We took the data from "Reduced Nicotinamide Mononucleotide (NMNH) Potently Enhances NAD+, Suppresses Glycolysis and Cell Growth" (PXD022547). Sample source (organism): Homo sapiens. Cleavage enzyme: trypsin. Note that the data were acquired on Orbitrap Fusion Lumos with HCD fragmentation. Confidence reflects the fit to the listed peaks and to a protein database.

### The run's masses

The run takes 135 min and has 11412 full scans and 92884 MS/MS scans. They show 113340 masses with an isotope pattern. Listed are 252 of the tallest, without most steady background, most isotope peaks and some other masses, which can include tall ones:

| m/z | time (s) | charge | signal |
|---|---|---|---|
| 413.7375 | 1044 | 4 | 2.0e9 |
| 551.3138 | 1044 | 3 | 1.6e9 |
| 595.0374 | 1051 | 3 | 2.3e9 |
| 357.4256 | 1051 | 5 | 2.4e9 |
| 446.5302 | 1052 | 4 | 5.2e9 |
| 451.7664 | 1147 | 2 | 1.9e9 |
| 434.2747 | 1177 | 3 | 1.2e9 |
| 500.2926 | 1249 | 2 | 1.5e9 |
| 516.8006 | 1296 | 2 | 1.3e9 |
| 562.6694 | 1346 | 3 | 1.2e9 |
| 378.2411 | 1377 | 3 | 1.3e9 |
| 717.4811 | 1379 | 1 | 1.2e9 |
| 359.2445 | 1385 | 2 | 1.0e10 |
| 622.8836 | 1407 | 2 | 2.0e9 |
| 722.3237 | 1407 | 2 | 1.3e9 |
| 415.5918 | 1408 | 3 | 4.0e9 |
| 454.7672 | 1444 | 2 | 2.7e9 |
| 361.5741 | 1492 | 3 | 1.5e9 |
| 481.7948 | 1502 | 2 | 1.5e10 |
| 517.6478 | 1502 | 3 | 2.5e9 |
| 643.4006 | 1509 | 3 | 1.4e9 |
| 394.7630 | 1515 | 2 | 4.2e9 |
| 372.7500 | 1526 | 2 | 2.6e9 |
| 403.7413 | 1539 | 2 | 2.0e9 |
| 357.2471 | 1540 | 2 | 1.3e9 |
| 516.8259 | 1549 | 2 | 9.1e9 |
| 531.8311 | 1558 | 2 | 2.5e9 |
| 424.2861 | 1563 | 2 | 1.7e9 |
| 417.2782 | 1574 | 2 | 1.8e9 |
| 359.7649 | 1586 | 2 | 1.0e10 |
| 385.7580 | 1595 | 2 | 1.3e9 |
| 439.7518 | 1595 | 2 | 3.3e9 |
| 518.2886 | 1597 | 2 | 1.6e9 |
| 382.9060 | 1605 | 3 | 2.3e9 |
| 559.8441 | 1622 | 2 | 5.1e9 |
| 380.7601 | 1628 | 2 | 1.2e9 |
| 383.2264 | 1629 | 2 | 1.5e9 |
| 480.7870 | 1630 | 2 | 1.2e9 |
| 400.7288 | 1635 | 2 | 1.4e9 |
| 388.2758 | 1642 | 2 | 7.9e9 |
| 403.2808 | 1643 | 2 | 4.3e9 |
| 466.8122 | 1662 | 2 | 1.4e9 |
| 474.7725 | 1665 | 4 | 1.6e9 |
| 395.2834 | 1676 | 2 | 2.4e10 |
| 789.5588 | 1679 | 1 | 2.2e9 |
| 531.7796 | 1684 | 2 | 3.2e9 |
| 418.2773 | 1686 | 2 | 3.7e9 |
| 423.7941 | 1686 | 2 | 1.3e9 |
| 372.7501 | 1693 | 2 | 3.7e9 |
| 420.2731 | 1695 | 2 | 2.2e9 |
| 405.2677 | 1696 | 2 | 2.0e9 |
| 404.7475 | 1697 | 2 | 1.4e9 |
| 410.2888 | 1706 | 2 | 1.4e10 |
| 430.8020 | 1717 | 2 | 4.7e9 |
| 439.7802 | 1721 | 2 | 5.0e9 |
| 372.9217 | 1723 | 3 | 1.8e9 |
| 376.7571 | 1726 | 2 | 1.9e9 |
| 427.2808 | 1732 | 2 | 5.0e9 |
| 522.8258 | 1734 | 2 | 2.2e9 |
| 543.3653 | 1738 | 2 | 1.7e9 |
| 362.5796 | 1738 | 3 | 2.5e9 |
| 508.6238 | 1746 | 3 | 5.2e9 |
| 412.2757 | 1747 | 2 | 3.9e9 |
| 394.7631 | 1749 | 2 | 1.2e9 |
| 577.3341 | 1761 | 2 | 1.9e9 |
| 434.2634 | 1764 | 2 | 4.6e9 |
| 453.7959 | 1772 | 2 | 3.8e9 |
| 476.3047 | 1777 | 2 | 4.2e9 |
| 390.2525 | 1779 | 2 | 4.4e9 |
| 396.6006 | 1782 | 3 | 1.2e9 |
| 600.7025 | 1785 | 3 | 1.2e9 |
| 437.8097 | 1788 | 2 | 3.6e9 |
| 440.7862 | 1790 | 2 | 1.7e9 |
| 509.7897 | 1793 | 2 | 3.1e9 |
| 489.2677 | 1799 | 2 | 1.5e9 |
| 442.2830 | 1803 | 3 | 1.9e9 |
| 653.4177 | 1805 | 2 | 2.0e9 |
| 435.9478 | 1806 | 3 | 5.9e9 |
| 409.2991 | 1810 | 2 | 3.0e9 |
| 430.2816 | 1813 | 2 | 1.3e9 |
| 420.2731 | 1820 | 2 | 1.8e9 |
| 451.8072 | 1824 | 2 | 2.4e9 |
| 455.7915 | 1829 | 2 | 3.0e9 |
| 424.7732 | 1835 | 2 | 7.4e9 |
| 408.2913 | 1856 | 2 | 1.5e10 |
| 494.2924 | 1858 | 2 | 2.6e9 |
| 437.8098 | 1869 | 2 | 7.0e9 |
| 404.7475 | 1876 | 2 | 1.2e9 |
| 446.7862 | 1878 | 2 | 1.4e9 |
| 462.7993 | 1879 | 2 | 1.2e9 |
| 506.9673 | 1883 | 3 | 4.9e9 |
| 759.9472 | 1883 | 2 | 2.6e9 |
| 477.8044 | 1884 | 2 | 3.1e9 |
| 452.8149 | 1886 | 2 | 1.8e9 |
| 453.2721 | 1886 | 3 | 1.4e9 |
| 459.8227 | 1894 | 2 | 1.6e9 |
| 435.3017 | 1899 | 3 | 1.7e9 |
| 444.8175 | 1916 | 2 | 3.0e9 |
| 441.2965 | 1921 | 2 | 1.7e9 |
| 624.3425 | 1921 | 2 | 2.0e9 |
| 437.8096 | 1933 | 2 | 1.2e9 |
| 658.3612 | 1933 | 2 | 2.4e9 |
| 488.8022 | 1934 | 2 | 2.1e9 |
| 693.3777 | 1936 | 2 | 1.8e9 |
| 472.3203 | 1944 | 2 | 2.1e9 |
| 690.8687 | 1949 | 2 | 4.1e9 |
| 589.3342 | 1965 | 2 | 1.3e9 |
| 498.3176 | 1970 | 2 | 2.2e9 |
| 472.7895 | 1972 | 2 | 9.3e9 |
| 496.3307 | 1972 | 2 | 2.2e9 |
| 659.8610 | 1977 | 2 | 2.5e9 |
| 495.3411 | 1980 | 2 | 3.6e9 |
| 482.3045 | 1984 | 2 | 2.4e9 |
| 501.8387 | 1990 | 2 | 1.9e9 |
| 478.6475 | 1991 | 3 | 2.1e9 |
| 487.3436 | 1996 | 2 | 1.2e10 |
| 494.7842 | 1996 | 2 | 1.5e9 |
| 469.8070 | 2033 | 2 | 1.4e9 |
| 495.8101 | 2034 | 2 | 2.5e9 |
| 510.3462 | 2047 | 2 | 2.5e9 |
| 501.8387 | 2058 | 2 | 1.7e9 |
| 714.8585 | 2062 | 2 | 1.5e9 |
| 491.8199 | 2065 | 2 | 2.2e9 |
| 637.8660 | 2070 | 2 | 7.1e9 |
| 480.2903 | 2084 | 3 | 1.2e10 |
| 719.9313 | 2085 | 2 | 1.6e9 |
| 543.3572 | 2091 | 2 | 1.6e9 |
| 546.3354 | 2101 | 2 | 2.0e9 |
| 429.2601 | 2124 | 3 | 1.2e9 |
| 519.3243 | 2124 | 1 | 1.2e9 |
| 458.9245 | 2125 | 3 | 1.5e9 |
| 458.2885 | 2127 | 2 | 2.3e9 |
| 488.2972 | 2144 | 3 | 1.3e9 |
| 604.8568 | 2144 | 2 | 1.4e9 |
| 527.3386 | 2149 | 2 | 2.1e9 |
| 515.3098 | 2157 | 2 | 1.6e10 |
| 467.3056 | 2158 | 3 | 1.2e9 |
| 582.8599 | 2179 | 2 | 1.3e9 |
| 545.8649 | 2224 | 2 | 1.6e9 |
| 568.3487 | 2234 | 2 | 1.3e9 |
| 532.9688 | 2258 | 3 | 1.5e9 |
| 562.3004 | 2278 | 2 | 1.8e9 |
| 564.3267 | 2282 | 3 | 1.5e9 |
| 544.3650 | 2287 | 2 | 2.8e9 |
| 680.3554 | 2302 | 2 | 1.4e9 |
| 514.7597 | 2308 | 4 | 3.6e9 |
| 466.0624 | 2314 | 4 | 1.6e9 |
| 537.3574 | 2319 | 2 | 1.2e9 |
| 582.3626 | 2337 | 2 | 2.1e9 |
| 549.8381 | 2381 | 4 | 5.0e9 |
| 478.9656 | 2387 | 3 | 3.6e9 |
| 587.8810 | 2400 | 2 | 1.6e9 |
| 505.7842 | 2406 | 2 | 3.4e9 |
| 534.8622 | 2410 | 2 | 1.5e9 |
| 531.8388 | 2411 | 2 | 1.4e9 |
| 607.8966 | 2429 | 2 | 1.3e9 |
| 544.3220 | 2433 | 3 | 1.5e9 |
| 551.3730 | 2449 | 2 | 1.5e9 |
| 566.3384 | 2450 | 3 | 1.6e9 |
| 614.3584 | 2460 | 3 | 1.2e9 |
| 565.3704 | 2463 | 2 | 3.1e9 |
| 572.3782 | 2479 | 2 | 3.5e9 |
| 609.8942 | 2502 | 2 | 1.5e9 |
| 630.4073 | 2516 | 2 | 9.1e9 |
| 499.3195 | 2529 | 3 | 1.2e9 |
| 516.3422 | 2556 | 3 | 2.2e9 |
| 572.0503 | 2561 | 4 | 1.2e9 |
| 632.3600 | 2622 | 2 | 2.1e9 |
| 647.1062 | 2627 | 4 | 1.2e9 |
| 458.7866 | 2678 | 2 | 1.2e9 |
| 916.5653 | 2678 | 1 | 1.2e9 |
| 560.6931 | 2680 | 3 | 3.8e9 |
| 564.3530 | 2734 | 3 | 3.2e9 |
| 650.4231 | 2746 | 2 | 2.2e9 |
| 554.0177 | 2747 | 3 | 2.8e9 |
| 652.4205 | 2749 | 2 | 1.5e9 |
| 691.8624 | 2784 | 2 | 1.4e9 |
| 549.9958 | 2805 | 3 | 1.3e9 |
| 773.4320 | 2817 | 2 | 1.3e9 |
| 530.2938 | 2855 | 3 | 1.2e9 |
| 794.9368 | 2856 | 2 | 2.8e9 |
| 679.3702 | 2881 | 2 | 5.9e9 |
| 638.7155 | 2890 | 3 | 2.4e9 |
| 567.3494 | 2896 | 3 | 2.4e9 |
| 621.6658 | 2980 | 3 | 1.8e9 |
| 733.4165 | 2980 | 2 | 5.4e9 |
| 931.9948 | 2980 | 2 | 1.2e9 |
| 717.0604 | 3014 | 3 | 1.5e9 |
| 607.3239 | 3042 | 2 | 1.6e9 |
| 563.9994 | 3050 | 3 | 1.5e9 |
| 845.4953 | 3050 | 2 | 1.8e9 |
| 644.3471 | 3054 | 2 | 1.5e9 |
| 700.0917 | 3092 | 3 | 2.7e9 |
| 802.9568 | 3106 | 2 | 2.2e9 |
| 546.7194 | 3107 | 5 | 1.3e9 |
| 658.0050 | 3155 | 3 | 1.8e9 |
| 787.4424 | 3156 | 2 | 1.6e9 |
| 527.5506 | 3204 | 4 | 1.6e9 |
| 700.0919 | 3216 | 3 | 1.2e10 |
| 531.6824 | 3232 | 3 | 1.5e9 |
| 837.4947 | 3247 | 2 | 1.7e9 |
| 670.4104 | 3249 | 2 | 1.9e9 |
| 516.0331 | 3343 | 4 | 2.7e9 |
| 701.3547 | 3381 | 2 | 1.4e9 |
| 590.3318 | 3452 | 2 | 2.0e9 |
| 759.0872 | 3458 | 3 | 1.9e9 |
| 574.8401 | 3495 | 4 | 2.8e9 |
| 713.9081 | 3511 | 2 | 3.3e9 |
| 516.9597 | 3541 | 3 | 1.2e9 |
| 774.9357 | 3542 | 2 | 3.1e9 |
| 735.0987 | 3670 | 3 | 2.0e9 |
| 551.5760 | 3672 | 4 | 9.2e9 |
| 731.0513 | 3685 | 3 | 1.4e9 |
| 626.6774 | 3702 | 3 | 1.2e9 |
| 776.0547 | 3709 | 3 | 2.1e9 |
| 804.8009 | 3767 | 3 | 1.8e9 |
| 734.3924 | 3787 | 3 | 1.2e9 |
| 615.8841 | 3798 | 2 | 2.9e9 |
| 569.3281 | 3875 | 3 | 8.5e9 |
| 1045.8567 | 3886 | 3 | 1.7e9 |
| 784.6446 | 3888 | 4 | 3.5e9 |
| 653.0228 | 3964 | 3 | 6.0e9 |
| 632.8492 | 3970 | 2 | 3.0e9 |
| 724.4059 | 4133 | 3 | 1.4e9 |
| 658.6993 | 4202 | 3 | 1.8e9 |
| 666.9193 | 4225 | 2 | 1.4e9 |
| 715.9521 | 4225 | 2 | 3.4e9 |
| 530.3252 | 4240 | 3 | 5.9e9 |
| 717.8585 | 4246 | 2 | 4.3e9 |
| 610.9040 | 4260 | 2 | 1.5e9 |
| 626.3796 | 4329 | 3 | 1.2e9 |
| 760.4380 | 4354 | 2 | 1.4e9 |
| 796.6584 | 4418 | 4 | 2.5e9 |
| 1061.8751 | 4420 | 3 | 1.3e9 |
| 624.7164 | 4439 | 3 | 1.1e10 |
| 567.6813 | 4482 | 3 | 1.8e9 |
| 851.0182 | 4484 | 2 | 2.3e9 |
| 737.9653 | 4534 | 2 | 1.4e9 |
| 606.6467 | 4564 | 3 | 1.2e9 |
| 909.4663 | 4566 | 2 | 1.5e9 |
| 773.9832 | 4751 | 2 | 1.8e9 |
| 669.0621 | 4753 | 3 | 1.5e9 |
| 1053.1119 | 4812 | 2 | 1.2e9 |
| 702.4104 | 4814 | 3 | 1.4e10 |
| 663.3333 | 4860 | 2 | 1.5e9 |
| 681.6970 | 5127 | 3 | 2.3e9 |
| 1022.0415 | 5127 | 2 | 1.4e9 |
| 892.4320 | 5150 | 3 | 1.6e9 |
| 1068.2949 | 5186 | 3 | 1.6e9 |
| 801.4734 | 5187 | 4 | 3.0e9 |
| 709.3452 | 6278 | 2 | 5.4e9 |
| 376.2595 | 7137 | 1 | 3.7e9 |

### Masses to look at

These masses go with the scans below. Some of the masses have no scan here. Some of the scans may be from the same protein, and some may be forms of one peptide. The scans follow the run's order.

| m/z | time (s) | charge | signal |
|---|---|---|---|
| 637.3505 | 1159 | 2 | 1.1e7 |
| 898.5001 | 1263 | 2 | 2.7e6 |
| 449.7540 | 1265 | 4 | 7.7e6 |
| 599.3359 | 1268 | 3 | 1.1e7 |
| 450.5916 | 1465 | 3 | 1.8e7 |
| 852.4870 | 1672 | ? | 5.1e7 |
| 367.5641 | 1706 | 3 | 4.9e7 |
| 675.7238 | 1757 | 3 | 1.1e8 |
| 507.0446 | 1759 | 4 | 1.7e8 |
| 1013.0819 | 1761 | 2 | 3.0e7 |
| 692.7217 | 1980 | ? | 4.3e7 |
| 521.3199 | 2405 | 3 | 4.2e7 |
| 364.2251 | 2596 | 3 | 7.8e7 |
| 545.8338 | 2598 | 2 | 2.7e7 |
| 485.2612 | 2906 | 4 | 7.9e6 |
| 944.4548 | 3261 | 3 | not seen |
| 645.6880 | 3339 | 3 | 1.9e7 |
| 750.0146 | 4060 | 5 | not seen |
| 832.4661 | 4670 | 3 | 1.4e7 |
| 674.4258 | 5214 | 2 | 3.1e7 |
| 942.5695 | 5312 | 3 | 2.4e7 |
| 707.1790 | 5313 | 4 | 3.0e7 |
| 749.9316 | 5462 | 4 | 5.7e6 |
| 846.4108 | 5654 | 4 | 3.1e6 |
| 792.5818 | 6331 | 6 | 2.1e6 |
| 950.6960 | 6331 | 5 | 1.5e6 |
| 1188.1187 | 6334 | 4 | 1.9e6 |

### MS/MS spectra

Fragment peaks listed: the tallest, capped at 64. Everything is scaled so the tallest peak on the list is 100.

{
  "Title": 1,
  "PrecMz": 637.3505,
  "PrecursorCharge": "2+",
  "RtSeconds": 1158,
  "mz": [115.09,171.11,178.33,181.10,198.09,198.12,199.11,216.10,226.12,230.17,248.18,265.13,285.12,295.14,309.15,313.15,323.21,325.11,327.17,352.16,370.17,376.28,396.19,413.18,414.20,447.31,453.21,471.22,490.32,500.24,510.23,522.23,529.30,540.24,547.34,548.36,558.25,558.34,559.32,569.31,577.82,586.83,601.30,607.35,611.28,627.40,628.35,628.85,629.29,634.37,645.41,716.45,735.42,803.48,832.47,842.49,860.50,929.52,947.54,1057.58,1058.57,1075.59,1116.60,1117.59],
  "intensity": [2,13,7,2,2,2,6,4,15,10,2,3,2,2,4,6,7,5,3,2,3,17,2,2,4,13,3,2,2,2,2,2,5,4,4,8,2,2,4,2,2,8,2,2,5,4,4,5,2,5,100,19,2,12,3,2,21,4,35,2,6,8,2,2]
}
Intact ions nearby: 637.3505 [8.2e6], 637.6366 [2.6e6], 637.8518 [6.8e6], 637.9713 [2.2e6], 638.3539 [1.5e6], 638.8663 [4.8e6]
Peak annotations: 376.28 (y1), 447.31 (y2), 548.36 (y3), 645.41 (y4), 716.45 (y5), 803.48 (y6), 860.50 (y7), 947.54 (y8), 1075.59 (y9), 586.83 (y10++), 199.11 (b2), 327.17 (b3), 414.20 (b4), 471.22 (b5), 558.25 (b6), 629.29 (b7), 627.40 (y4-H2O), 842.49 (y7-H2O), 929.52 (y8-H2O), 1057.58 (y9-H2O), 1058.57 (y9-NH3), 529.30 (y9-H2O++), 577.82 (y10-H2O++), 181.10 (b2-H2O), 309.15 (b3-H2O), 396.19 (b4-H2O), 453.21 (b5-H2O), 540.24 (b6-H2O), 611.28 (b7-H2O), 171.11 (a2), 601.30 (a7), 198.09 (int QS-H2O), 198.12 (int PQ-CO), 216.10 (int QS), 226.12 (int PQ), 295.14 (int PQS-H2O), 313.15 (int PQS), 370.17 (int PQSG), 230.17 (cleaved tag)
Ranked matches:
* TPQSGSAPTAK[TMT6plex] [99%]
Source protein: Coiled-coil and C2 domain-containing protein 1A (CC2D1A, Q6P1N0)

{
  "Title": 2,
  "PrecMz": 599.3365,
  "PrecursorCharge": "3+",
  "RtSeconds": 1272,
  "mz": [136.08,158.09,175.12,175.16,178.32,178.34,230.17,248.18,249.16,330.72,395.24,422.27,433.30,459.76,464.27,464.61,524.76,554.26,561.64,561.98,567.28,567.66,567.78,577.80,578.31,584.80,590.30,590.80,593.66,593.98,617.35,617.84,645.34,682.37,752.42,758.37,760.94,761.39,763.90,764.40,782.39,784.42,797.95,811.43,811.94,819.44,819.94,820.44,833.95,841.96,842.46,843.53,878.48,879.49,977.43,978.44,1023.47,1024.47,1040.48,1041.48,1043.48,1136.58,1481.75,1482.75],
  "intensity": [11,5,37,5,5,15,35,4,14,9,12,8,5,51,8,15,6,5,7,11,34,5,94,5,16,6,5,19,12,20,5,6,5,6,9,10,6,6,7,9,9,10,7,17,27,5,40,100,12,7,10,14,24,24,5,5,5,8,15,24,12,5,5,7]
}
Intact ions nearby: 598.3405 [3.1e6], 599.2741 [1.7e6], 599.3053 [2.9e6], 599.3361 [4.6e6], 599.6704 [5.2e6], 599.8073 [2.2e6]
Peak annotations: 175.12 (y1), 330.72 (y3++), 395.24 (y4++), 459.76 (y5++), 464.27 (y7+++), 841.96 (y9++), 561.64 (y9+++), 878.48 (b5), 158.09 (y1-NH3), 249.16 (a2), 593.66 (prec-NH3+++), 136.08 (immonium Y), 230.17 (cleaved tag), 561.98 (y9+++ iso1), 842.46 (y9++ iso1), 879.49 (b5 iso1)
Ranked matches:
* IYEK[TMT6plex]DEEK[TMT6plex]QR [98%]
Source protein: Glyoxalase domain-containing protein 4 (GLOD4, Q9HC38)

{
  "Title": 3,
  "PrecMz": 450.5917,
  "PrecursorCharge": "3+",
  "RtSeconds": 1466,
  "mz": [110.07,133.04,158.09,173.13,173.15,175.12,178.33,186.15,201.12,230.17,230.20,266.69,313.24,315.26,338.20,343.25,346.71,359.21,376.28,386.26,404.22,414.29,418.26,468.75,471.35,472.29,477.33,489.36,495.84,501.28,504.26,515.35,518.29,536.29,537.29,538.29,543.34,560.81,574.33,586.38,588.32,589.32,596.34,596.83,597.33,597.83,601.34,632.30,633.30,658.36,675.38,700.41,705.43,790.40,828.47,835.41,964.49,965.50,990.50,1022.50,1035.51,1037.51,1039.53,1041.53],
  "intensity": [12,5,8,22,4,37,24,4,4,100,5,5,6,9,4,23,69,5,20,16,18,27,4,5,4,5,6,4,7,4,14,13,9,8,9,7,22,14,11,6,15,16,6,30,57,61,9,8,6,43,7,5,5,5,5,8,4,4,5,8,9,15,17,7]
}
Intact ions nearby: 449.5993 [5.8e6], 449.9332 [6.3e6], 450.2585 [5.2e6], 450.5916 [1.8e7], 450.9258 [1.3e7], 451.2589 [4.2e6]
Peak annotations: 175.12 (y1), 266.69 (y2++), 346.71 (y3++), 404.22 (y4++), 468.75 (y5++), 504.26 (y6++), 343.25 (b1), 414.29 (b2), 543.34 (b3), 658.36 (b4), 158.09 (y1-NH3), 675.38 (y3-NH3), 338.20 (y3-NH3++), 315.26 (a1), 133.04 (immonium C(cam)), 230.17 (cleaved tag)
Ranked matches:
* [TMT6plex]-LAEDC[Carbamidomethyl]K[TMT6plex]R [99%]
Source protein: Coiled-coil and C2 domain-containing protein 1A (CC2D1A, Q6P1N0) (or a close relative)

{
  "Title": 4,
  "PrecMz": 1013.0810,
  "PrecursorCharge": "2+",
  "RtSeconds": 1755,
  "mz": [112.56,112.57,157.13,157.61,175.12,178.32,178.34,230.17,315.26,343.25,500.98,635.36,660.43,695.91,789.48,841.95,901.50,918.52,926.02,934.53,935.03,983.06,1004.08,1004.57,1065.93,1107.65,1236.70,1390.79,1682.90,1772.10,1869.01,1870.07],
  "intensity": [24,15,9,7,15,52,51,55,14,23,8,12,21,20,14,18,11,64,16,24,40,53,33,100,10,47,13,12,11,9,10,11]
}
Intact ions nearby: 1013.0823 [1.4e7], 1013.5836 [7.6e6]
Compared with scan 2, the neutral mass is about 229.16 Da heavier. Shared peaks include that scan's y1 and y9++. Shifted by that mass: that scan's b5 to 1107.65.
Peak annotations: 175.12 (y1), 660.43 (y3), 789.48 (y4), 918.52 (y5), 1390.79 (y7), 695.91 (y7++), 1682.90 (y9), 841.95 (y9++), 343.25 (b1), 635.36 (b3), 1107.65 (b5), 1236.70 (b6), 926.02 (b9++), 901.50 (y5-NH3), 315.26 (a1), 1004.08 (prec-H2O++), 1004.57 (prec-NH3++), 230.17 (cleaved tag)
Ranked matches:
* [TMT6plex]-IYEK[TMT6plex]DEEK[TMT6plex]QR [99%]
Source protein: Glyoxalase domain-containing protein 4 (GLOD4, Q9HC38)

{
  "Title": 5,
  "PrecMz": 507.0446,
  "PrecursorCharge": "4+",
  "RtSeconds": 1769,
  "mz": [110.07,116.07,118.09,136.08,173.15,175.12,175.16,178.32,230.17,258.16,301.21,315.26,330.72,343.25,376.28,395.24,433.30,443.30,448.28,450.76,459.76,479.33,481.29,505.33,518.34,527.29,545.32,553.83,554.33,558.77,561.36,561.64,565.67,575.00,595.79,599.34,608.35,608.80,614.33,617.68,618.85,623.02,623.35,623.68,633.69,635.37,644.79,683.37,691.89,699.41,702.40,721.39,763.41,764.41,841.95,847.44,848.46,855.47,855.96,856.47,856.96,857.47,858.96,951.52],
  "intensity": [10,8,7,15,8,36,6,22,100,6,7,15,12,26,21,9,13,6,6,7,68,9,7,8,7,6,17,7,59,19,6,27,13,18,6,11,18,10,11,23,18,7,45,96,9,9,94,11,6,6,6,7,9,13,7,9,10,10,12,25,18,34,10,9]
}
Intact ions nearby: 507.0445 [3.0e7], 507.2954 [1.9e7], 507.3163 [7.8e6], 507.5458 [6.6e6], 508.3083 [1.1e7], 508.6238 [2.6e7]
The same neutral mass as scan 4, at another charge and at about the same time. Recurring here: that scan's b1, b3 and y1.
Peak annotations: 175.12 (y1), 330.72 (y3++), 395.24 (y4++), 459.76 (y5++), 561.64 (y9+++), 343.25 (b1), 635.37 (b3), 554.33 (b5++), 618.85 (b6++), 683.37 (b7++), 575.00 (b8+++), 617.68 (b9+++), 450.76 (y5-H2O++), 545.32 (b5-H2O++), 315.26 (a1), 136.08 (immonium Y), 230.17 (cleaved tag)
Ranked matches:
* [TMT6plex]-IYEK[TMT6plex]DEEK[TMT6plex]QR [99%]
Source protein: Glyoxalase domain-containing protein 4 (GLOD4, Q9HC38)

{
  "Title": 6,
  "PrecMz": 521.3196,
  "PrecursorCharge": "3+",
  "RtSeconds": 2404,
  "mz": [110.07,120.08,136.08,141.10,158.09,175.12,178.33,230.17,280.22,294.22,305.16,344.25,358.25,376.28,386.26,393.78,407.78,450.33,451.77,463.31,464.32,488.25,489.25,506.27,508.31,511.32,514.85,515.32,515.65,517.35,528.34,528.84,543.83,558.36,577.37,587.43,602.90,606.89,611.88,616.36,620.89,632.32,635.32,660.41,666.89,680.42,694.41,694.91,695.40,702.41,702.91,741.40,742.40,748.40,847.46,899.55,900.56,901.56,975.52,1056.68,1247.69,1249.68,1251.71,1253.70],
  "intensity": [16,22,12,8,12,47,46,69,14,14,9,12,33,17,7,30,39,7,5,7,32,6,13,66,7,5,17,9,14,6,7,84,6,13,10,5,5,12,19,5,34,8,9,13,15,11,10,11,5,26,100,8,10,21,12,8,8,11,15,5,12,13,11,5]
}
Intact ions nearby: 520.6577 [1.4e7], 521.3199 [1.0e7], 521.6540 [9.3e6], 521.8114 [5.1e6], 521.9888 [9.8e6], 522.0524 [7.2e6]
Peak annotations: 175.12 (y1), 506.27 (y4), 635.32 (y5), 748.40 (y6), 847.46 (y7), 975.52 (y8), 587.43 (b1), 294.22 (b1++), 358.25 (b2++), 407.78 (b3++), 464.32 (b4++), 1056.68 (b5), 528.84 (b5++), 577.37 (b6++), 620.89 (b7++), 158.09 (y1-NH3), 305.16 (y2-NH3), 489.25 (y4-NH3), 611.88 (b7-H2O++), 515.32 (prec-H2O+++), 515.65 (prec-NH3+++), 120.08 (immonium F), 230.17 (cleaved tag)
Ranked matches:
* [TMT6plex]-K[TMT6plex]QVLEPSFR [99%]
Source protein: Elongation factor 1-gamma (EEF1G, P26641)

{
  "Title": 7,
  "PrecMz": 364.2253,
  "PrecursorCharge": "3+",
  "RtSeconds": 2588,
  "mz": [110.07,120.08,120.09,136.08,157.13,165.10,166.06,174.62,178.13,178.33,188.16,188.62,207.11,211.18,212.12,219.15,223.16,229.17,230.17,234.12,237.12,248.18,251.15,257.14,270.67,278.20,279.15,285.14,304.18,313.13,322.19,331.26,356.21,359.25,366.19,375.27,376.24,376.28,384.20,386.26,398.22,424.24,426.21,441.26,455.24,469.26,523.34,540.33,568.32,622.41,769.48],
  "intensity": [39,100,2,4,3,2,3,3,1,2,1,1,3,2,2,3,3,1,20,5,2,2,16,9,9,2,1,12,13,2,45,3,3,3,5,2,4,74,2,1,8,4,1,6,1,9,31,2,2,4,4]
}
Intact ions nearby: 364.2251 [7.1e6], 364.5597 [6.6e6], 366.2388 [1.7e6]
Peak annotations: 376.28 (y1), 523.34 (y2), 622.41 (y3), 769.48 (y4), 322.19 (b3), 469.26 (b4), 568.32 (b5), 359.25 (y1-NH3), 304.18 (b3-H2O), 157.13 (a2), 441.26 (a4), 540.33 (a5), 223.16 (int LH-CO), 251.15 (int LH), 257.14 (int HF-CO), 285.14 (int HF), 384.20 (int HFV), 398.22 (int LHF), 110.07 (immonium H), 120.08 (immonium F), 230.17 (cleaved tag)
Ranked matches:
* ALHFVFK[TMT6plex] [90%]
Source protein: Glyoxalase domain-containing protein 4 (GLOD4, Q9HC38)

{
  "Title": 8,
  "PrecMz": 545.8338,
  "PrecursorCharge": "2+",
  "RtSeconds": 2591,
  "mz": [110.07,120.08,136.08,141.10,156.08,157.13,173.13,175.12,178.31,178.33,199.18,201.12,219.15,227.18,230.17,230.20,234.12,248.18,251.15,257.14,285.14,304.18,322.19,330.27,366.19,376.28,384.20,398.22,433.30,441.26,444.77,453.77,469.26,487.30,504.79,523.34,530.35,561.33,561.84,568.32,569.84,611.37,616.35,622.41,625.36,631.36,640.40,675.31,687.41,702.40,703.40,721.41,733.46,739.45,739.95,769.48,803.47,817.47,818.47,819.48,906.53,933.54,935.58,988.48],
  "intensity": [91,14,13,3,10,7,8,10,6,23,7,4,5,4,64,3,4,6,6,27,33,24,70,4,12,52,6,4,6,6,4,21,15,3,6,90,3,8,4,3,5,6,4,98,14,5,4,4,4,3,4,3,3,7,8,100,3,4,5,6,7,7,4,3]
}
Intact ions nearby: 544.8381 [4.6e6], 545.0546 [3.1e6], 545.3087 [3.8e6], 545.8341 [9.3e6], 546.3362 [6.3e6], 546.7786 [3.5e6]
Same neutral mass as scan 7, in a different charge state and at about the same time. Recurring here: scan 7's b3, b4, b5, y1, y2, y3 and y4.
Peak annotations: 376.28 (y1), 523.34 (y2), 622.41 (y3), 769.48 (y4), 906.53 (y5), 453.77 (y5++), 322.19 (b3), 469.26 (b4), 568.32 (b5), 304.18 (b3-H2O), 157.13 (a2), 441.26 (a4), 251.15 (int LH), 257.14 (int HF-CO), 285.14 (int HF), 384.20 (int HFV), 398.22 (int LHF), 110.07 (immonium H), 120.08 (immonium F), 230.17 (cleaved tag)
Ranked matches:
* ALHFVFK[TMT6plex] [95%]
Source protein: Glyoxalase domain-containing protein 4 (GLOD4, Q9HC38)

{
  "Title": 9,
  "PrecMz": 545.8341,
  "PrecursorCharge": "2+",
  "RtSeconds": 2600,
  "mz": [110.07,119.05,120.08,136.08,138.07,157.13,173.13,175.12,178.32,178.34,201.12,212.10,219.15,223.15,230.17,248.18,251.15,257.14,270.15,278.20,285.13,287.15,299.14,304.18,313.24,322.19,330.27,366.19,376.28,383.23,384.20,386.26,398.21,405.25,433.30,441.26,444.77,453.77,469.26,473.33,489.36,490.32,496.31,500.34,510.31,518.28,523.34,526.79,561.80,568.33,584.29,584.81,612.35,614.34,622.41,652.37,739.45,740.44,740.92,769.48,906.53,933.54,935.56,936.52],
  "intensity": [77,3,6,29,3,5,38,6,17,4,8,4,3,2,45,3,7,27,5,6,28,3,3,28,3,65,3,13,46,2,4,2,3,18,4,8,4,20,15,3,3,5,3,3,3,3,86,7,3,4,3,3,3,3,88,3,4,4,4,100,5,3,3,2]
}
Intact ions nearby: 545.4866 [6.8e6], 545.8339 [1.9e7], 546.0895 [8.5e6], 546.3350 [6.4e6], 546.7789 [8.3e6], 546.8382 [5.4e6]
Same neutral mass as scan 7, in a different charge state and at about the same time. Recurring here: that scan's b3, b4, b5, y1, y2, y3 and y4.
Peak annotations: 376.28 (y1), 523.34 (y2), 622.41 (y3), 769.48 (y4), 453.77 (y5++), 322.19 (b3), 469.26 (b4), 568.33 (b5), 304.18 (b3-H2O), 157.13 (a2), 441.26 (a4), 223.15 (int LH-CO), 251.15 (int LH), 257.14 (int HF-CO), 285.13 (int HF), 384.20 (int HFV), 110.07 (immonium H), 120.08 (immonium F), 230.17 (cleaved tag)
Ranked matches:
* ALHFVFK[TMT6plex] [99%]
Source protein: Glyoxalase domain-containing protein 4 (GLOD4, Q9HC38)

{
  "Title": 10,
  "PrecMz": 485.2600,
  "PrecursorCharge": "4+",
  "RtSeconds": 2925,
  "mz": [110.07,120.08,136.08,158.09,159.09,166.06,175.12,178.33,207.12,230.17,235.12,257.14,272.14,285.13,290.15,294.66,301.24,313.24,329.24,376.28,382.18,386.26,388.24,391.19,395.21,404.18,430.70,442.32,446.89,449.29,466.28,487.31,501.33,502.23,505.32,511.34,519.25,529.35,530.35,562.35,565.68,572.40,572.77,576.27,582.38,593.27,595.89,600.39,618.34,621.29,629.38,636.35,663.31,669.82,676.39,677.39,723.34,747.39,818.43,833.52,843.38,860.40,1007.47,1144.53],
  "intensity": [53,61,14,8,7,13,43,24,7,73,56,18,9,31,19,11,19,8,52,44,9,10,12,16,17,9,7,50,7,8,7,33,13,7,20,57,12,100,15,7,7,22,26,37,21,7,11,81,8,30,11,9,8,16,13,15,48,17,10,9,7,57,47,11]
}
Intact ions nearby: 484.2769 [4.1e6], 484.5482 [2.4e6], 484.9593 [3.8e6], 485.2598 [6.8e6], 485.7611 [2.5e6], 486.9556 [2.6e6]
Peak annotations: 175.12 (y1), 290.15 (y2), 391.19 (y3), 519.25 (y4), 576.27 (y5), 723.34 (y6), 860.40 (y7), 430.70 (y7++), 1007.47 (y8), 1144.53 (y9), 572.77 (y9++), 382.18 (y9+++), 621.29 (y10++), 669.82 (y11++), 446.89 (y11+++), 329.24 (b1), 442.32 (b2), 529.35 (b3), 600.39 (b4), 466.28 (b7++), 158.09 (y1-NH3), 272.14 (y2-H2O), 502.23 (y4-NH3), 843.38 (y7-NH3), 511.34 (b3-H2O), 582.38 (b4-H2O), 301.24 (a1), 572.40 (a4), 207.12 (int PH-CO), 235.12 (int PH), 257.14 (int HF-CO), 285.13 (int HF), 110.07 (immonium H), 120.08 (immonium F), 230.17 (cleaved tag)
Ranked matches:
* [TMT6plex]-VLSAPPHFHFGQTN[Deamidated]R [98%]
Source protein: Elongation factor 1-gamma (EEF1G, P26641)

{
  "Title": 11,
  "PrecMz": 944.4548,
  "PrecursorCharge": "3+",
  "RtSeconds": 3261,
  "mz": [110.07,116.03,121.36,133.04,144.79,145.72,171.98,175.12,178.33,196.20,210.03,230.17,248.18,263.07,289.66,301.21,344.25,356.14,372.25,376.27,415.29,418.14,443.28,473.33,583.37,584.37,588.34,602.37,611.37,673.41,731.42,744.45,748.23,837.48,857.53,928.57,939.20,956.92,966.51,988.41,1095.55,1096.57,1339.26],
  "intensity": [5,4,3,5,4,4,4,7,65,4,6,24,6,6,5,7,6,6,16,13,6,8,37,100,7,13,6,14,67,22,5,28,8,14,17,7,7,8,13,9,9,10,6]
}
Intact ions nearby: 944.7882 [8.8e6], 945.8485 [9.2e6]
Peak annotations: 376.27 (y1), 473.33 (y2), 602.37 (y3), 673.41 (y4), 744.45 (y5), 857.53 (y6), 928.57 (y7), 301.21 (b1), 372.25 (b2), 443.28 (b3), 611.37 (b5), 837.48 (b7), 966.51 (b8), 1095.55 (b9), 584.37 (y3-H2O), 344.25 (a2), 415.29 (a3), 583.37 (a5), 263.07 (int M[Oxidation]D), 418.14 (int C[Carbamidomethyl]EQ), 133.04 (immonium C(cam)), 230.17 (cleaved tag)
Ranked matches:
* [TMT6plex]-AAAPAPEEEM[Oxidation]DEC[Carbamidomethyl]EQALAAEPK[TMT6plex] [99%]
Source protein: Elongation factor 1-gamma (EEF1G, P26641)

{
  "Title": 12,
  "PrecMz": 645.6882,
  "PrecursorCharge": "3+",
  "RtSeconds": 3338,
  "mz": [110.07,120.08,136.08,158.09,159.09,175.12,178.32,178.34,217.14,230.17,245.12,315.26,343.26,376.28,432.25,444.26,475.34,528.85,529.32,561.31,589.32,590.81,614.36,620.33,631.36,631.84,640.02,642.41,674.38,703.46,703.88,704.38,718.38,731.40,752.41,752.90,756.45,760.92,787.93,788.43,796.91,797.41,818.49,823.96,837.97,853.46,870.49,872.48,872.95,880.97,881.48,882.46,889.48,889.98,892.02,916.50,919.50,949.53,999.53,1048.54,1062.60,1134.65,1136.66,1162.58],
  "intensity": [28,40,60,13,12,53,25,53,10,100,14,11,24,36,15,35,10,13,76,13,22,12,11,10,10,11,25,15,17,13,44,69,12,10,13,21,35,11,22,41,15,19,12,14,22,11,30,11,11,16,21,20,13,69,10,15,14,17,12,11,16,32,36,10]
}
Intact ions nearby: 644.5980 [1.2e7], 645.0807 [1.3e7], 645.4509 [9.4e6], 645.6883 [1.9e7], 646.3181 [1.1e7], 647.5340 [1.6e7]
Peak annotations: 175.12 (y1), 432.25 (y4), 561.31 (y5), 674.38 (y6), 444.26 (y8++), 703.88 (y12++), 796.91 (y14++), 343.26 (b1), 529.32 (b3), 642.41 (b4), 756.45 (b5), 752.41 (b11++), 787.93 (b12++), 880.97 (b14++), 158.09 (y1-NH3), 245.12 (y2-NH3), 870.49 (y8-NH3), 999.53 (y9-NH3), 1162.58 (y10-NH3), 315.26 (a1), 640.02 (prec-NH3+++), 136.08 (immonium Y), 230.17 (cleaved tag), 704.38 (y12++ iso1), 752.90 (b11++ iso1), 788.43 (b12++ iso1), 797.41 (y14++ iso1), 881.48 (b14++ iso1)
Ranked matches:
* [TMT6plex]-LADINYEGRLEAVSR [99%]
Source protein: Nuclear pore complex protein Nup98-Nup96 (NUP98, P52948)

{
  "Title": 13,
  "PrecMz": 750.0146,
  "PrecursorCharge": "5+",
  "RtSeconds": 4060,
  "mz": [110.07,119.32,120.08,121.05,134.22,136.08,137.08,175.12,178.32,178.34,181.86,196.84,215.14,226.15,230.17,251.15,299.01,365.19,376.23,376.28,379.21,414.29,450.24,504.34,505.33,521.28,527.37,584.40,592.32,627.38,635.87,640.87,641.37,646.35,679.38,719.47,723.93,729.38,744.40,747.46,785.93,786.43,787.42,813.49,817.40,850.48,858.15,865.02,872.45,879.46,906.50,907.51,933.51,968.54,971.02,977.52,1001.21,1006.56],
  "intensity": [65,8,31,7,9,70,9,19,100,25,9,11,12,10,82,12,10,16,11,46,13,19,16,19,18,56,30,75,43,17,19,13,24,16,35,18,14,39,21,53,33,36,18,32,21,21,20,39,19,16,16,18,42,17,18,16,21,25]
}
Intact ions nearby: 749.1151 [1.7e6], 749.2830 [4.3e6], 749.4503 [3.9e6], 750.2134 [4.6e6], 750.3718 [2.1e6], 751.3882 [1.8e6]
Peak annotations: 175.12 (y1), 379.21 (y3), 450.24 (y4), 521.28 (y5), 592.32 (y6), 729.38 (y7), 365.19 (y7++), 785.93 (y14++), 906.50 (y16++), 971.02 (y17++), 414.29 (b2), 527.37 (b3), 584.40 (b4), 747.46 (b5), 933.51 (b7), 1006.56 (b22+++), 719.47 (a5), 646.35 (int QC[Carbamidomethyl]K[TMT6plex]), 110.07 (immonium H), 120.08 (immonium F), 136.08 (immonium Y), 230.17 (cleaved tag), 137.08 (immonium Y iso1), 786.43 (y14++ iso1)
Ranked matches:
* [TMT6plex]-ALLGYADNQC[Carbamidomethyl]K[TMT6plex]LELQGVK[TMT6plex]GGVDHAAAFGR [99%]
Source protein: Glyoxalase domain-containing protein 4 (GLOD4, Q9HC38)

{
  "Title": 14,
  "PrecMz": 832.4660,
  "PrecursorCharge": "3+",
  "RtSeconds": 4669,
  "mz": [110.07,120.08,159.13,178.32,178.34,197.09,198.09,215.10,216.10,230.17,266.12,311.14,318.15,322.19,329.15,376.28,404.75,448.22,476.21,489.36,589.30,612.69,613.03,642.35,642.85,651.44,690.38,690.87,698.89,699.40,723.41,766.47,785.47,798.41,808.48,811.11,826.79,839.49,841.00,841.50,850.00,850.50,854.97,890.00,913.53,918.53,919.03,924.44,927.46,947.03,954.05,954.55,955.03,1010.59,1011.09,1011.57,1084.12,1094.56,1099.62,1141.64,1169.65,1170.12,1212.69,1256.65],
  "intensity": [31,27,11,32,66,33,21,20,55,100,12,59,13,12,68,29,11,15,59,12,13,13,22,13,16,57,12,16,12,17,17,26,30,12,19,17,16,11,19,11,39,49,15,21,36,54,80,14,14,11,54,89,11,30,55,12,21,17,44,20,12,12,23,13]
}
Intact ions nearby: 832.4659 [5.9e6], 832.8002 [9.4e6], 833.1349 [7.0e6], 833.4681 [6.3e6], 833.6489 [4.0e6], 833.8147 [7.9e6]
Peak annotations: none
Ranked matches: none found

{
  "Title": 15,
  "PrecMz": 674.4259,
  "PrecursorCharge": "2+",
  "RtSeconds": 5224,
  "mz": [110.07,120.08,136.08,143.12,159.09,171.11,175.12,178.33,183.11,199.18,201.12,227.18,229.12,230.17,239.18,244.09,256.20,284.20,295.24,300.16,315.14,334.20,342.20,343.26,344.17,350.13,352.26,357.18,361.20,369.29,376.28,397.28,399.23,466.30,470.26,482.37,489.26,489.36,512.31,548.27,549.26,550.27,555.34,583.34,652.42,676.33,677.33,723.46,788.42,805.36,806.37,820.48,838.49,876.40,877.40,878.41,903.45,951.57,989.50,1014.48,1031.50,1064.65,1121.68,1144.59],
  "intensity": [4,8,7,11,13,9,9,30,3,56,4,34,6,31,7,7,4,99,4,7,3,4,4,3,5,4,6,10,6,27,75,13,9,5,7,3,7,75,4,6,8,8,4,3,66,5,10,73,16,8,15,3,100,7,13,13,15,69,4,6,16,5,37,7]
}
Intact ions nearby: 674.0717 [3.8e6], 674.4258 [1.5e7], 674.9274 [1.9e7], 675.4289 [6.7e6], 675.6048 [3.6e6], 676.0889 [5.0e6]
Peak annotations: 376.28 (y1), 489.36 (y2), 652.42 (y3), 723.46 (y4), 838.49 (y5), 951.57 (y6), 1121.68 (y8), 227.18 (b2), 284.20 (b3), 397.28 (b4), 820.48 (y5-H2O), 199.18 (a2), 256.20 (a3), 369.29 (a4), 143.12 (int LG-CO), 171.11 (int LG), 201.12 (int LD-CO), 229.12 (int LD), 300.16 (int LDA), 342.20 (int LLD), 350.13 (int DAY), 399.23 (int GLLD), 136.08 (immonium Y), 230.17 (cleaved tag)
Ranked matches:
* ILGLLDAYLK[TMT6plex] [99%]
Source protein: Elongation factor 1-gamma (EEF1G, P26641)

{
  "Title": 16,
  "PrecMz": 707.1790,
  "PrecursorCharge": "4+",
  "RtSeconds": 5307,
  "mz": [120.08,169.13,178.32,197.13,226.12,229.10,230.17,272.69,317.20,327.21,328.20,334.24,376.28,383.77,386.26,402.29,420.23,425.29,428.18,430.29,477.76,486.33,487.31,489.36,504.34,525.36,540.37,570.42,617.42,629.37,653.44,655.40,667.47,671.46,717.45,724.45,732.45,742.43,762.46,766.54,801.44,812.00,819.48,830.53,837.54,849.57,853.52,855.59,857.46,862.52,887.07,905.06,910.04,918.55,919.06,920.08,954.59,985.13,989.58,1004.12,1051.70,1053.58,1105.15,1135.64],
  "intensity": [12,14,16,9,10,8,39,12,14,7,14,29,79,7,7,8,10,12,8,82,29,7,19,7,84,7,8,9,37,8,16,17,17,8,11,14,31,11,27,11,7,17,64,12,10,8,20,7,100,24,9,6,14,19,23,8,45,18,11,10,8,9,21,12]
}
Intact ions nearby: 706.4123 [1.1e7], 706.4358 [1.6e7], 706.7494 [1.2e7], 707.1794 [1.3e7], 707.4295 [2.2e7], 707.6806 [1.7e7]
Peak annotations: 376.28 (y1), 504.34 (y2), 617.42 (y3), 732.45 (y4), 819.48 (y5), 918.55 (y6), 989.58 (y7), 830.53 (y11++), 887.07 (y12++), 985.13 (y14++), 317.20 (b1), 430.29 (b2), 655.40 (b4), 742.43 (b5), 857.46 (b6), 1053.58 (b8), 762.46 (b10++), 812.00 (b11++), 862.52 (b12++), 919.06 (b13++), 954.59 (b14++), 1004.12 (b15++), 1105.15 (b17++), 486.33 (y2-H2O), 487.31 (y2-NH3), 853.52 (b12-H2O++), 402.29 (a2), 169.13 (int PV-CO), 197.13 (int PV), 226.12 (int PQ), 428.18 (int PQSD), 570.42 (int VLK[TMT6plex]), 667.47 (int PVLK[TMT6plex]), 671.46 (int LK[TMT6plex]VT), 766.54 (int PVLK[TMT6plex]V), 230.17 (cleaved tag)
Ranked matches:
* [TMT6plex]-SLPQSDPVLK[TMT6plex]VTLAVSDLQK[TMT6plex] [99%]
Source protein: Glyoxalase domain-containing protein 4 (GLOD4, Q9HC38)

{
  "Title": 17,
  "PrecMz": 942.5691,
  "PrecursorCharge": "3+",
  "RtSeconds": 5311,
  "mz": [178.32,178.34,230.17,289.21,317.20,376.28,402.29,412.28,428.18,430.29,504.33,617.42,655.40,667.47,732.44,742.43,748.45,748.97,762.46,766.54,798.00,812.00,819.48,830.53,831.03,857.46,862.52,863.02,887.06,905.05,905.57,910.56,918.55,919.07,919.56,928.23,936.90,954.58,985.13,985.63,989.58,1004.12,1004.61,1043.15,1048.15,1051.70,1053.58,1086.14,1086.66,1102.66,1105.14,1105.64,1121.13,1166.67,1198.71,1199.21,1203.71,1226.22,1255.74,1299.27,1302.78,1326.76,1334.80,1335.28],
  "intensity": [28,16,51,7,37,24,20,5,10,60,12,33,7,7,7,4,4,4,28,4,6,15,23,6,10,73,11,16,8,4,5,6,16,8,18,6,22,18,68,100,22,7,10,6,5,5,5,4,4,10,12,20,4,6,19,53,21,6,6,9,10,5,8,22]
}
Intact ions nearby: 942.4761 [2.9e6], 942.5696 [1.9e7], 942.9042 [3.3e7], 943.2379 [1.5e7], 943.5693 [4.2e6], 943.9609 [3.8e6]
The same neutral mass as scan 16, in a different charge state and at about the same time. The peaks in common include scan 16's y3, y4, y5, y6, y7, y11++, y12++ and y14++.
Peak annotations: 376.28 (y1), 504.33 (y2), 617.42 (y3), 732.44 (y4), 819.48 (y5), 918.55 (y6), 989.58 (y7), 1102.66 (y8), 1203.71 (y9), 1302.78 (y10), 830.53 (y11++), 887.06 (y12++), 985.13 (y14++), 1198.71 (y18++), 317.20 (b1), 430.29 (b2), 655.40 (b4), 742.43 (b5), 857.46 (b6), 1053.58 (b8), 1166.67 (b9), 762.46 (b10++), 812.00 (b11++), 862.52 (b12++), 919.07 (b13++), 954.58 (b14++), 1004.12 (b15++), 1105.14 (b17++), 412.28 (b2-H2O), 910.56 (b13-NH3++), 289.21 (a1), 402.29 (a2), 936.90 (prec-NH3+++), 428.18 (int PQSD), 667.47 (int PVLK[TMT6plex]), 766.54 (int PVLK[TMT6plex]V), 230.17 (cleaved tag), 831.03 (y11++ iso1), 863.02 (b12++ iso1), 985.63 (y14++ iso1), 1004.61 (b15++ iso1), 1105.64 (b17++ iso1), 1199.21 (y18++ iso1)
Ranked matches:
* [TMT6plex]-SLPQSDPVLK[TMT6plex]VTLAVSDLQK[TMT6plex] [99%]
Source protein: Glyoxalase domain-containing protein 4 (GLOD4, Q9HC38)

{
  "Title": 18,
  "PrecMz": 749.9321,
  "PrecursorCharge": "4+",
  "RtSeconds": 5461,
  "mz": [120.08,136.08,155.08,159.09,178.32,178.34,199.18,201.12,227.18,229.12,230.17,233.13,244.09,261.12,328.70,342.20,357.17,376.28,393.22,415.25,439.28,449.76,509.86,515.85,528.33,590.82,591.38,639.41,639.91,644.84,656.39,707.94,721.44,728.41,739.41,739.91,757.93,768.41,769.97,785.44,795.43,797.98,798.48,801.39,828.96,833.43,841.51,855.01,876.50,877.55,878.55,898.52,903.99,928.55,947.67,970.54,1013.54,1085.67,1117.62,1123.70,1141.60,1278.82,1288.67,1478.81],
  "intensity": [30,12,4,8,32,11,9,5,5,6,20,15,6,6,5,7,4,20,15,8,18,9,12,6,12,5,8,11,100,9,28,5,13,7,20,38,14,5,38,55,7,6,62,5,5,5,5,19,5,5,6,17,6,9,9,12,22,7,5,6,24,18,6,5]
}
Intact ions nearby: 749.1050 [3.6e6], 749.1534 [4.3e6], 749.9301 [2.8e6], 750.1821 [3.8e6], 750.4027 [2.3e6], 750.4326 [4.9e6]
Peak annotations: 376.28 (y1), 947.67 (y4), 509.86 (y5++), 591.38 (y6++), 1278.82 (y7), 639.91 (y7++), 721.44 (y8++), 769.97 (y9++), 798.48 (y10++), 928.55 (y12++), 415.25 (b2), 528.33 (b3), 656.39 (b4), 785.44 (b5), 898.52 (b6), 1013.54 (b7), 1141.60 (b8), 1288.67 (b9), 768.41 (b5-NH3), 155.08 (int GP), 201.12 (int LD-CO), 229.12 (int LD), 233.13 (int PY-CO), 244.09 (int DQ), 261.12 (int PY), 120.08 (immonium F), 136.08 (immonium Y), 230.17 (cleaved tag)
Ranked matches:
* [TMT6plex]-ANLQELDQFLGPYPYATLK[TMT6plex]K[TMT6plex] [99%]
Source protein: Protein AAR2 homolog (AAR2, Q9Y312)

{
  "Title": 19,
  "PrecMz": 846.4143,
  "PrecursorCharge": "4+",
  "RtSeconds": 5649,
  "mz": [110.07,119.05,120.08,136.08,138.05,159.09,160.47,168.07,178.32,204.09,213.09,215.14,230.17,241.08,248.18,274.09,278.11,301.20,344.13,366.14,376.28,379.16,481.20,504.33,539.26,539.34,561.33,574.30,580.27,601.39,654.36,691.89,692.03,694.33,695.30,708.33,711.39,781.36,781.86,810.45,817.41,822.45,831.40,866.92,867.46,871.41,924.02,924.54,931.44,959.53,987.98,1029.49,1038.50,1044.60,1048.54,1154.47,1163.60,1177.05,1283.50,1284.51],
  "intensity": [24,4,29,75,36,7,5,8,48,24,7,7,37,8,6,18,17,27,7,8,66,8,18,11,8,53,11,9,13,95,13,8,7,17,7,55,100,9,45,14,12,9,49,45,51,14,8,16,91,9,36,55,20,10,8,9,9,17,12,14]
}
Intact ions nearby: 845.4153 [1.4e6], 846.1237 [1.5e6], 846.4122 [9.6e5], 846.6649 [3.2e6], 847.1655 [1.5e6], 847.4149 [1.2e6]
Peak annotations: 376.28 (y1), 539.34 (y2), 654.36 (y3), 711.39 (y4), 810.45 (y5), 561.33 (b3), 1048.54 (b8), 708.33 (b11++), 781.86 (b12++), 831.40 (b13++), 866.92 (b14++), 931.44 (b15++), 987.98 (b16++), 1038.50 (b17++), 1177.05 (b19++), 817.41 (y12-NH3++), 1029.49 (b17-H2O++), 215.14 (int LT), 278.11 (int YN), 379.16 (int TYN), 110.07 (immonium H), 120.08 (immonium F), 136.08 (immonium Y), 230.17 (cleaved tag)
Ranked matches:
* [TMT6plex]-TMVGFGPEDDHFVAELTYNYGVGDYK[TMT6plex] [99%]
Source protein: Glyoxalase domain-containing protein 4 (GLOD4, Q9HC38)

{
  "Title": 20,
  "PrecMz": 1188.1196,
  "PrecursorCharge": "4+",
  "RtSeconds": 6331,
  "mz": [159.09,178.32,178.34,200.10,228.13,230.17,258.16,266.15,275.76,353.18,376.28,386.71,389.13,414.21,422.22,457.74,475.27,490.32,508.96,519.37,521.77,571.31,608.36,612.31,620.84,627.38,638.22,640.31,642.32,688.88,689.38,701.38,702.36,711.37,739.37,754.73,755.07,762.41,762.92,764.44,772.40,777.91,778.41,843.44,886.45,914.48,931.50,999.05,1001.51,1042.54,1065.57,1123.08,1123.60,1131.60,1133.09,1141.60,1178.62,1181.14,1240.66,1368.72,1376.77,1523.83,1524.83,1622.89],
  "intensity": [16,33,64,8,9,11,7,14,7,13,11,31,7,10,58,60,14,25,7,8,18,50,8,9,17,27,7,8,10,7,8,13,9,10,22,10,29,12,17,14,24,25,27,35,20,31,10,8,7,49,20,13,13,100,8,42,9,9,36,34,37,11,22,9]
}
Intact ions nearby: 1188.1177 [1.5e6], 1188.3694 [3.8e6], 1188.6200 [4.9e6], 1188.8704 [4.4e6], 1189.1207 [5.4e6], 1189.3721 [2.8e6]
Peak annotations: 376.28 (y1), 490.32 (y2), 627.38 (y3), 764.44 (y4), 1065.57 (y7), 1376.77 (y10), 688.88 (y10++), 1523.83 (y11), 762.41 (y11++), 1622.89 (y12), 999.05 (y15++), 1131.60 (y18++), 754.73 (y18+++), 1181.14 (y19++), 475.27 (b3), 701.38 (b5), 772.40 (b6), 843.44 (b7), 914.48 (b8), 1042.54 (b9), 1141.60 (b10), 1240.66 (b11), 1368.72 (b12), 1123.08 (y18-NH3++), 1123.60 (b10-H2O), 200.10 (int AQ), 228.13 (int QV), 266.15 (int PPA), 353.18 (int PPAS), 389.13 (int ADSD), 414.21 (int VQW), 640.31 (int PPASTW), 642.32 (int PASTWV), 159.09 (immonium W), 230.17 (cleaved tag), 689.38 (y10++ iso1), 762.92 (y11++ iso1)
Ranked matches:
* [TMT6plex]-GSTPEAAAQVVQWVSFADSDIVPPASTWVFPTLGIMHHNK[TMT6plex] [99%]
Source protein: Elongation factor 1-gamma (EEF1G, P26641)

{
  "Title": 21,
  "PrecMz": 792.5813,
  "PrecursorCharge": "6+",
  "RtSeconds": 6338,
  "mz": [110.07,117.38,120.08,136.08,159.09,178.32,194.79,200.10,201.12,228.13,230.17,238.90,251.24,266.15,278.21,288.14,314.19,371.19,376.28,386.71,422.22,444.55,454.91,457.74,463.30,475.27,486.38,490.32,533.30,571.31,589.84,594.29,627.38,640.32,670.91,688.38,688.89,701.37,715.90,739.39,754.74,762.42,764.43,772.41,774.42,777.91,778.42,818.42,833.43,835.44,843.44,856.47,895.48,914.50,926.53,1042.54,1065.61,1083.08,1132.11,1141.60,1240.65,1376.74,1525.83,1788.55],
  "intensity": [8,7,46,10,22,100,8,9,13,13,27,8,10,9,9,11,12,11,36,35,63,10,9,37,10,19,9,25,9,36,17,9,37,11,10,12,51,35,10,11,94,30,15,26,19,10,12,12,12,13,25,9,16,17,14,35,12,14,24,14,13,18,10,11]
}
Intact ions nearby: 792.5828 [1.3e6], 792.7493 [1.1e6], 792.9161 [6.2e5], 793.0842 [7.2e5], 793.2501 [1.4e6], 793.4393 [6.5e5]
Peak annotations: 376.28 (y1), 490.32 (y2), 627.38 (y3), 314.19 (y3++), 764.43 (y4), 895.48 (y5), 533.30 (y7++), 589.84 (y8++), 688.89 (y10++), 762.42 (y11++), 1083.08 (y17++), 754.74 (y18+++), 475.27 (b3), 701.37 (b5), 772.41 (b6), 843.44 (b7), 1042.54 (b9), 1141.60 (b10), 200.10 (int AQ), 228.13 (int QV), 266.15 (int PPA), 110.07 (immonium H), 120.08 (immonium F), 159.09 (immonium W), 230.17 (cleaved tag)
Ranked matches:
* [TMT6plex]-GSTPEAAAQVVQWVSFADSDIVPPASTWVFPTLGIMHHNK[TMT6plex] selected as M+1 [90%]
Source protein: Elongation factor 1-gamma (EEF1G, P26641)

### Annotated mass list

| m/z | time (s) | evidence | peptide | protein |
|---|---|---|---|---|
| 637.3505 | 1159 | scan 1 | TPQSGSAPTAK[TMT6plex] | CC2D1A |
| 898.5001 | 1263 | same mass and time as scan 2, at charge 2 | IYEK[TMT6plex]DEEK[TMT6plex]QR | GLOD4 |
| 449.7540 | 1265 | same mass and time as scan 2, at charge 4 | IYEK[TMT6plex]DEEK[TMT6plex]QR | GLOD4 |
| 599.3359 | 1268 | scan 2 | IYEK[TMT6plex]DEEK[TMT6plex]QR | GLOD4 |
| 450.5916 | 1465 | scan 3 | [TMT6plex]-LAEDC[Carbamidomethyl]K[TMT6plex]R | CC2D1A (or a close relative) |
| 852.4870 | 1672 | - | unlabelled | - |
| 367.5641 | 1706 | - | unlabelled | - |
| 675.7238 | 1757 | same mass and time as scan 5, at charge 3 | [TMT6plex]-IYEK[TMT6plex]DEEK[TMT6plex]QR | GLOD4 |
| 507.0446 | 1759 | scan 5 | [TMT6plex]-IYEK[TMT6plex]DEEK[TMT6plex]QR | GLOD4 |
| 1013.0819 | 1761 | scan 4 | [TMT6plex]-IYEK[TMT6plex]DEEK[TMT6plex]QR | GLOD4 |
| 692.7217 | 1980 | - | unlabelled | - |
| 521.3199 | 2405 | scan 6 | [TMT6plex]-K[TMT6plex]QVLEPSFR | EEF1G |
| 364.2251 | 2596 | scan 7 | ALHFVFK[TMT6plex] | GLOD4 |
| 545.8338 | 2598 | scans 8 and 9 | ALHFVFK[TMT6plex] | GLOD4 |
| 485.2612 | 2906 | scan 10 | [TMT6plex]-VLSAPPHFHFGQTN[Deamidated]R | EEF1G |
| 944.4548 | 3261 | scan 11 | [TMT6plex]-AAAPAPEEEM[Oxidation]DEC[Carbamidomethyl]EQALAAEPK[TMT6plex] | EEF1G |
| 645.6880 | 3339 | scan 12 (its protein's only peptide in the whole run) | [TMT6plex]-LADINYEGRLEAVSR | NUP98 (rests on one peptide) |
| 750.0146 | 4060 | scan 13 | [TMT6plex]-ALLGYADNQC[Carbamidomethyl]K[TMT6plex]LELQGVK[TMT6plex]GGVDHAAAFGR | GLOD4 |
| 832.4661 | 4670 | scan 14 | unlabelled | - |
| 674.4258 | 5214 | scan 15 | ILGLLDAYLK[TMT6plex] | EEF1G |
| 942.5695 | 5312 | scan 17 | [TMT6plex]-SLPQSDPVLK[TMT6plex]VTLAVSDLQK[TMT6plex] | GLOD4 |
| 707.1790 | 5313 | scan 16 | [TMT6plex]-SLPQSDPVLK[TMT6plex]VTLAVSDLQK[TMT6plex] | GLOD4 |
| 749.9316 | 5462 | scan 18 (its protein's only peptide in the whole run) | [TMT6plex]-ANLQELDQFLGPYPYATLK[TMT6plex]K[TMT6plex] | AAR2 (rests on one peptide) |
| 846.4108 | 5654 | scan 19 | [TMT6plex]-TMVGFGPEDDHFVAELTYNYGVGDYK[TMT6plex] | GLOD4 |
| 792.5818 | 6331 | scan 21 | [TMT6plex]-GSTPEAAAQVVQWVSFADSDIVPPASTWVFPTLGIMHHNK[TMT6plex] selected as M+1 | EEF1G |
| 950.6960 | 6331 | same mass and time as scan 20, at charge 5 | [TMT6plex]-GSTPEAAAQVVQWVSFADSDIVPPASTWVFPTLGIMHHNK[TMT6plex] | EEF1G |
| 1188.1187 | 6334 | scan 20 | [TMT6plex]-GSTPEAAAQVVQWVSFADSDIVPPASTWVFPTLGIMHHNK[TMT6plex] | EEF1G |

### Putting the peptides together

- Scans 1 and 3: 2 peptides of Coiled-coil and C2 domain-containing protein 1A (CC2D1A, Q6P1N0). These scans cover residues 470-480 and 612-618 of its 951 residues. 1 of the peptides could also come from a close relative.
- Scans 2, 4, 5, 7, 8, 9, 13, 16, 17 and 19: 5 peptides of Glyoxalase domain-containing protein 4 (GLOD4, Q9HC38). These scans cover residues 6-12, 71-96, 146-165 and 178-216 of its 313 residues.
- Scans 6, 10, 11, 15, 20 and 21: 5 peptides of Elongation factor 1-gamma (EEF1G, P26641). These scans cover residues 31-45, 86-125, 138-147, 173-181 and 254-275 of its 437 residues.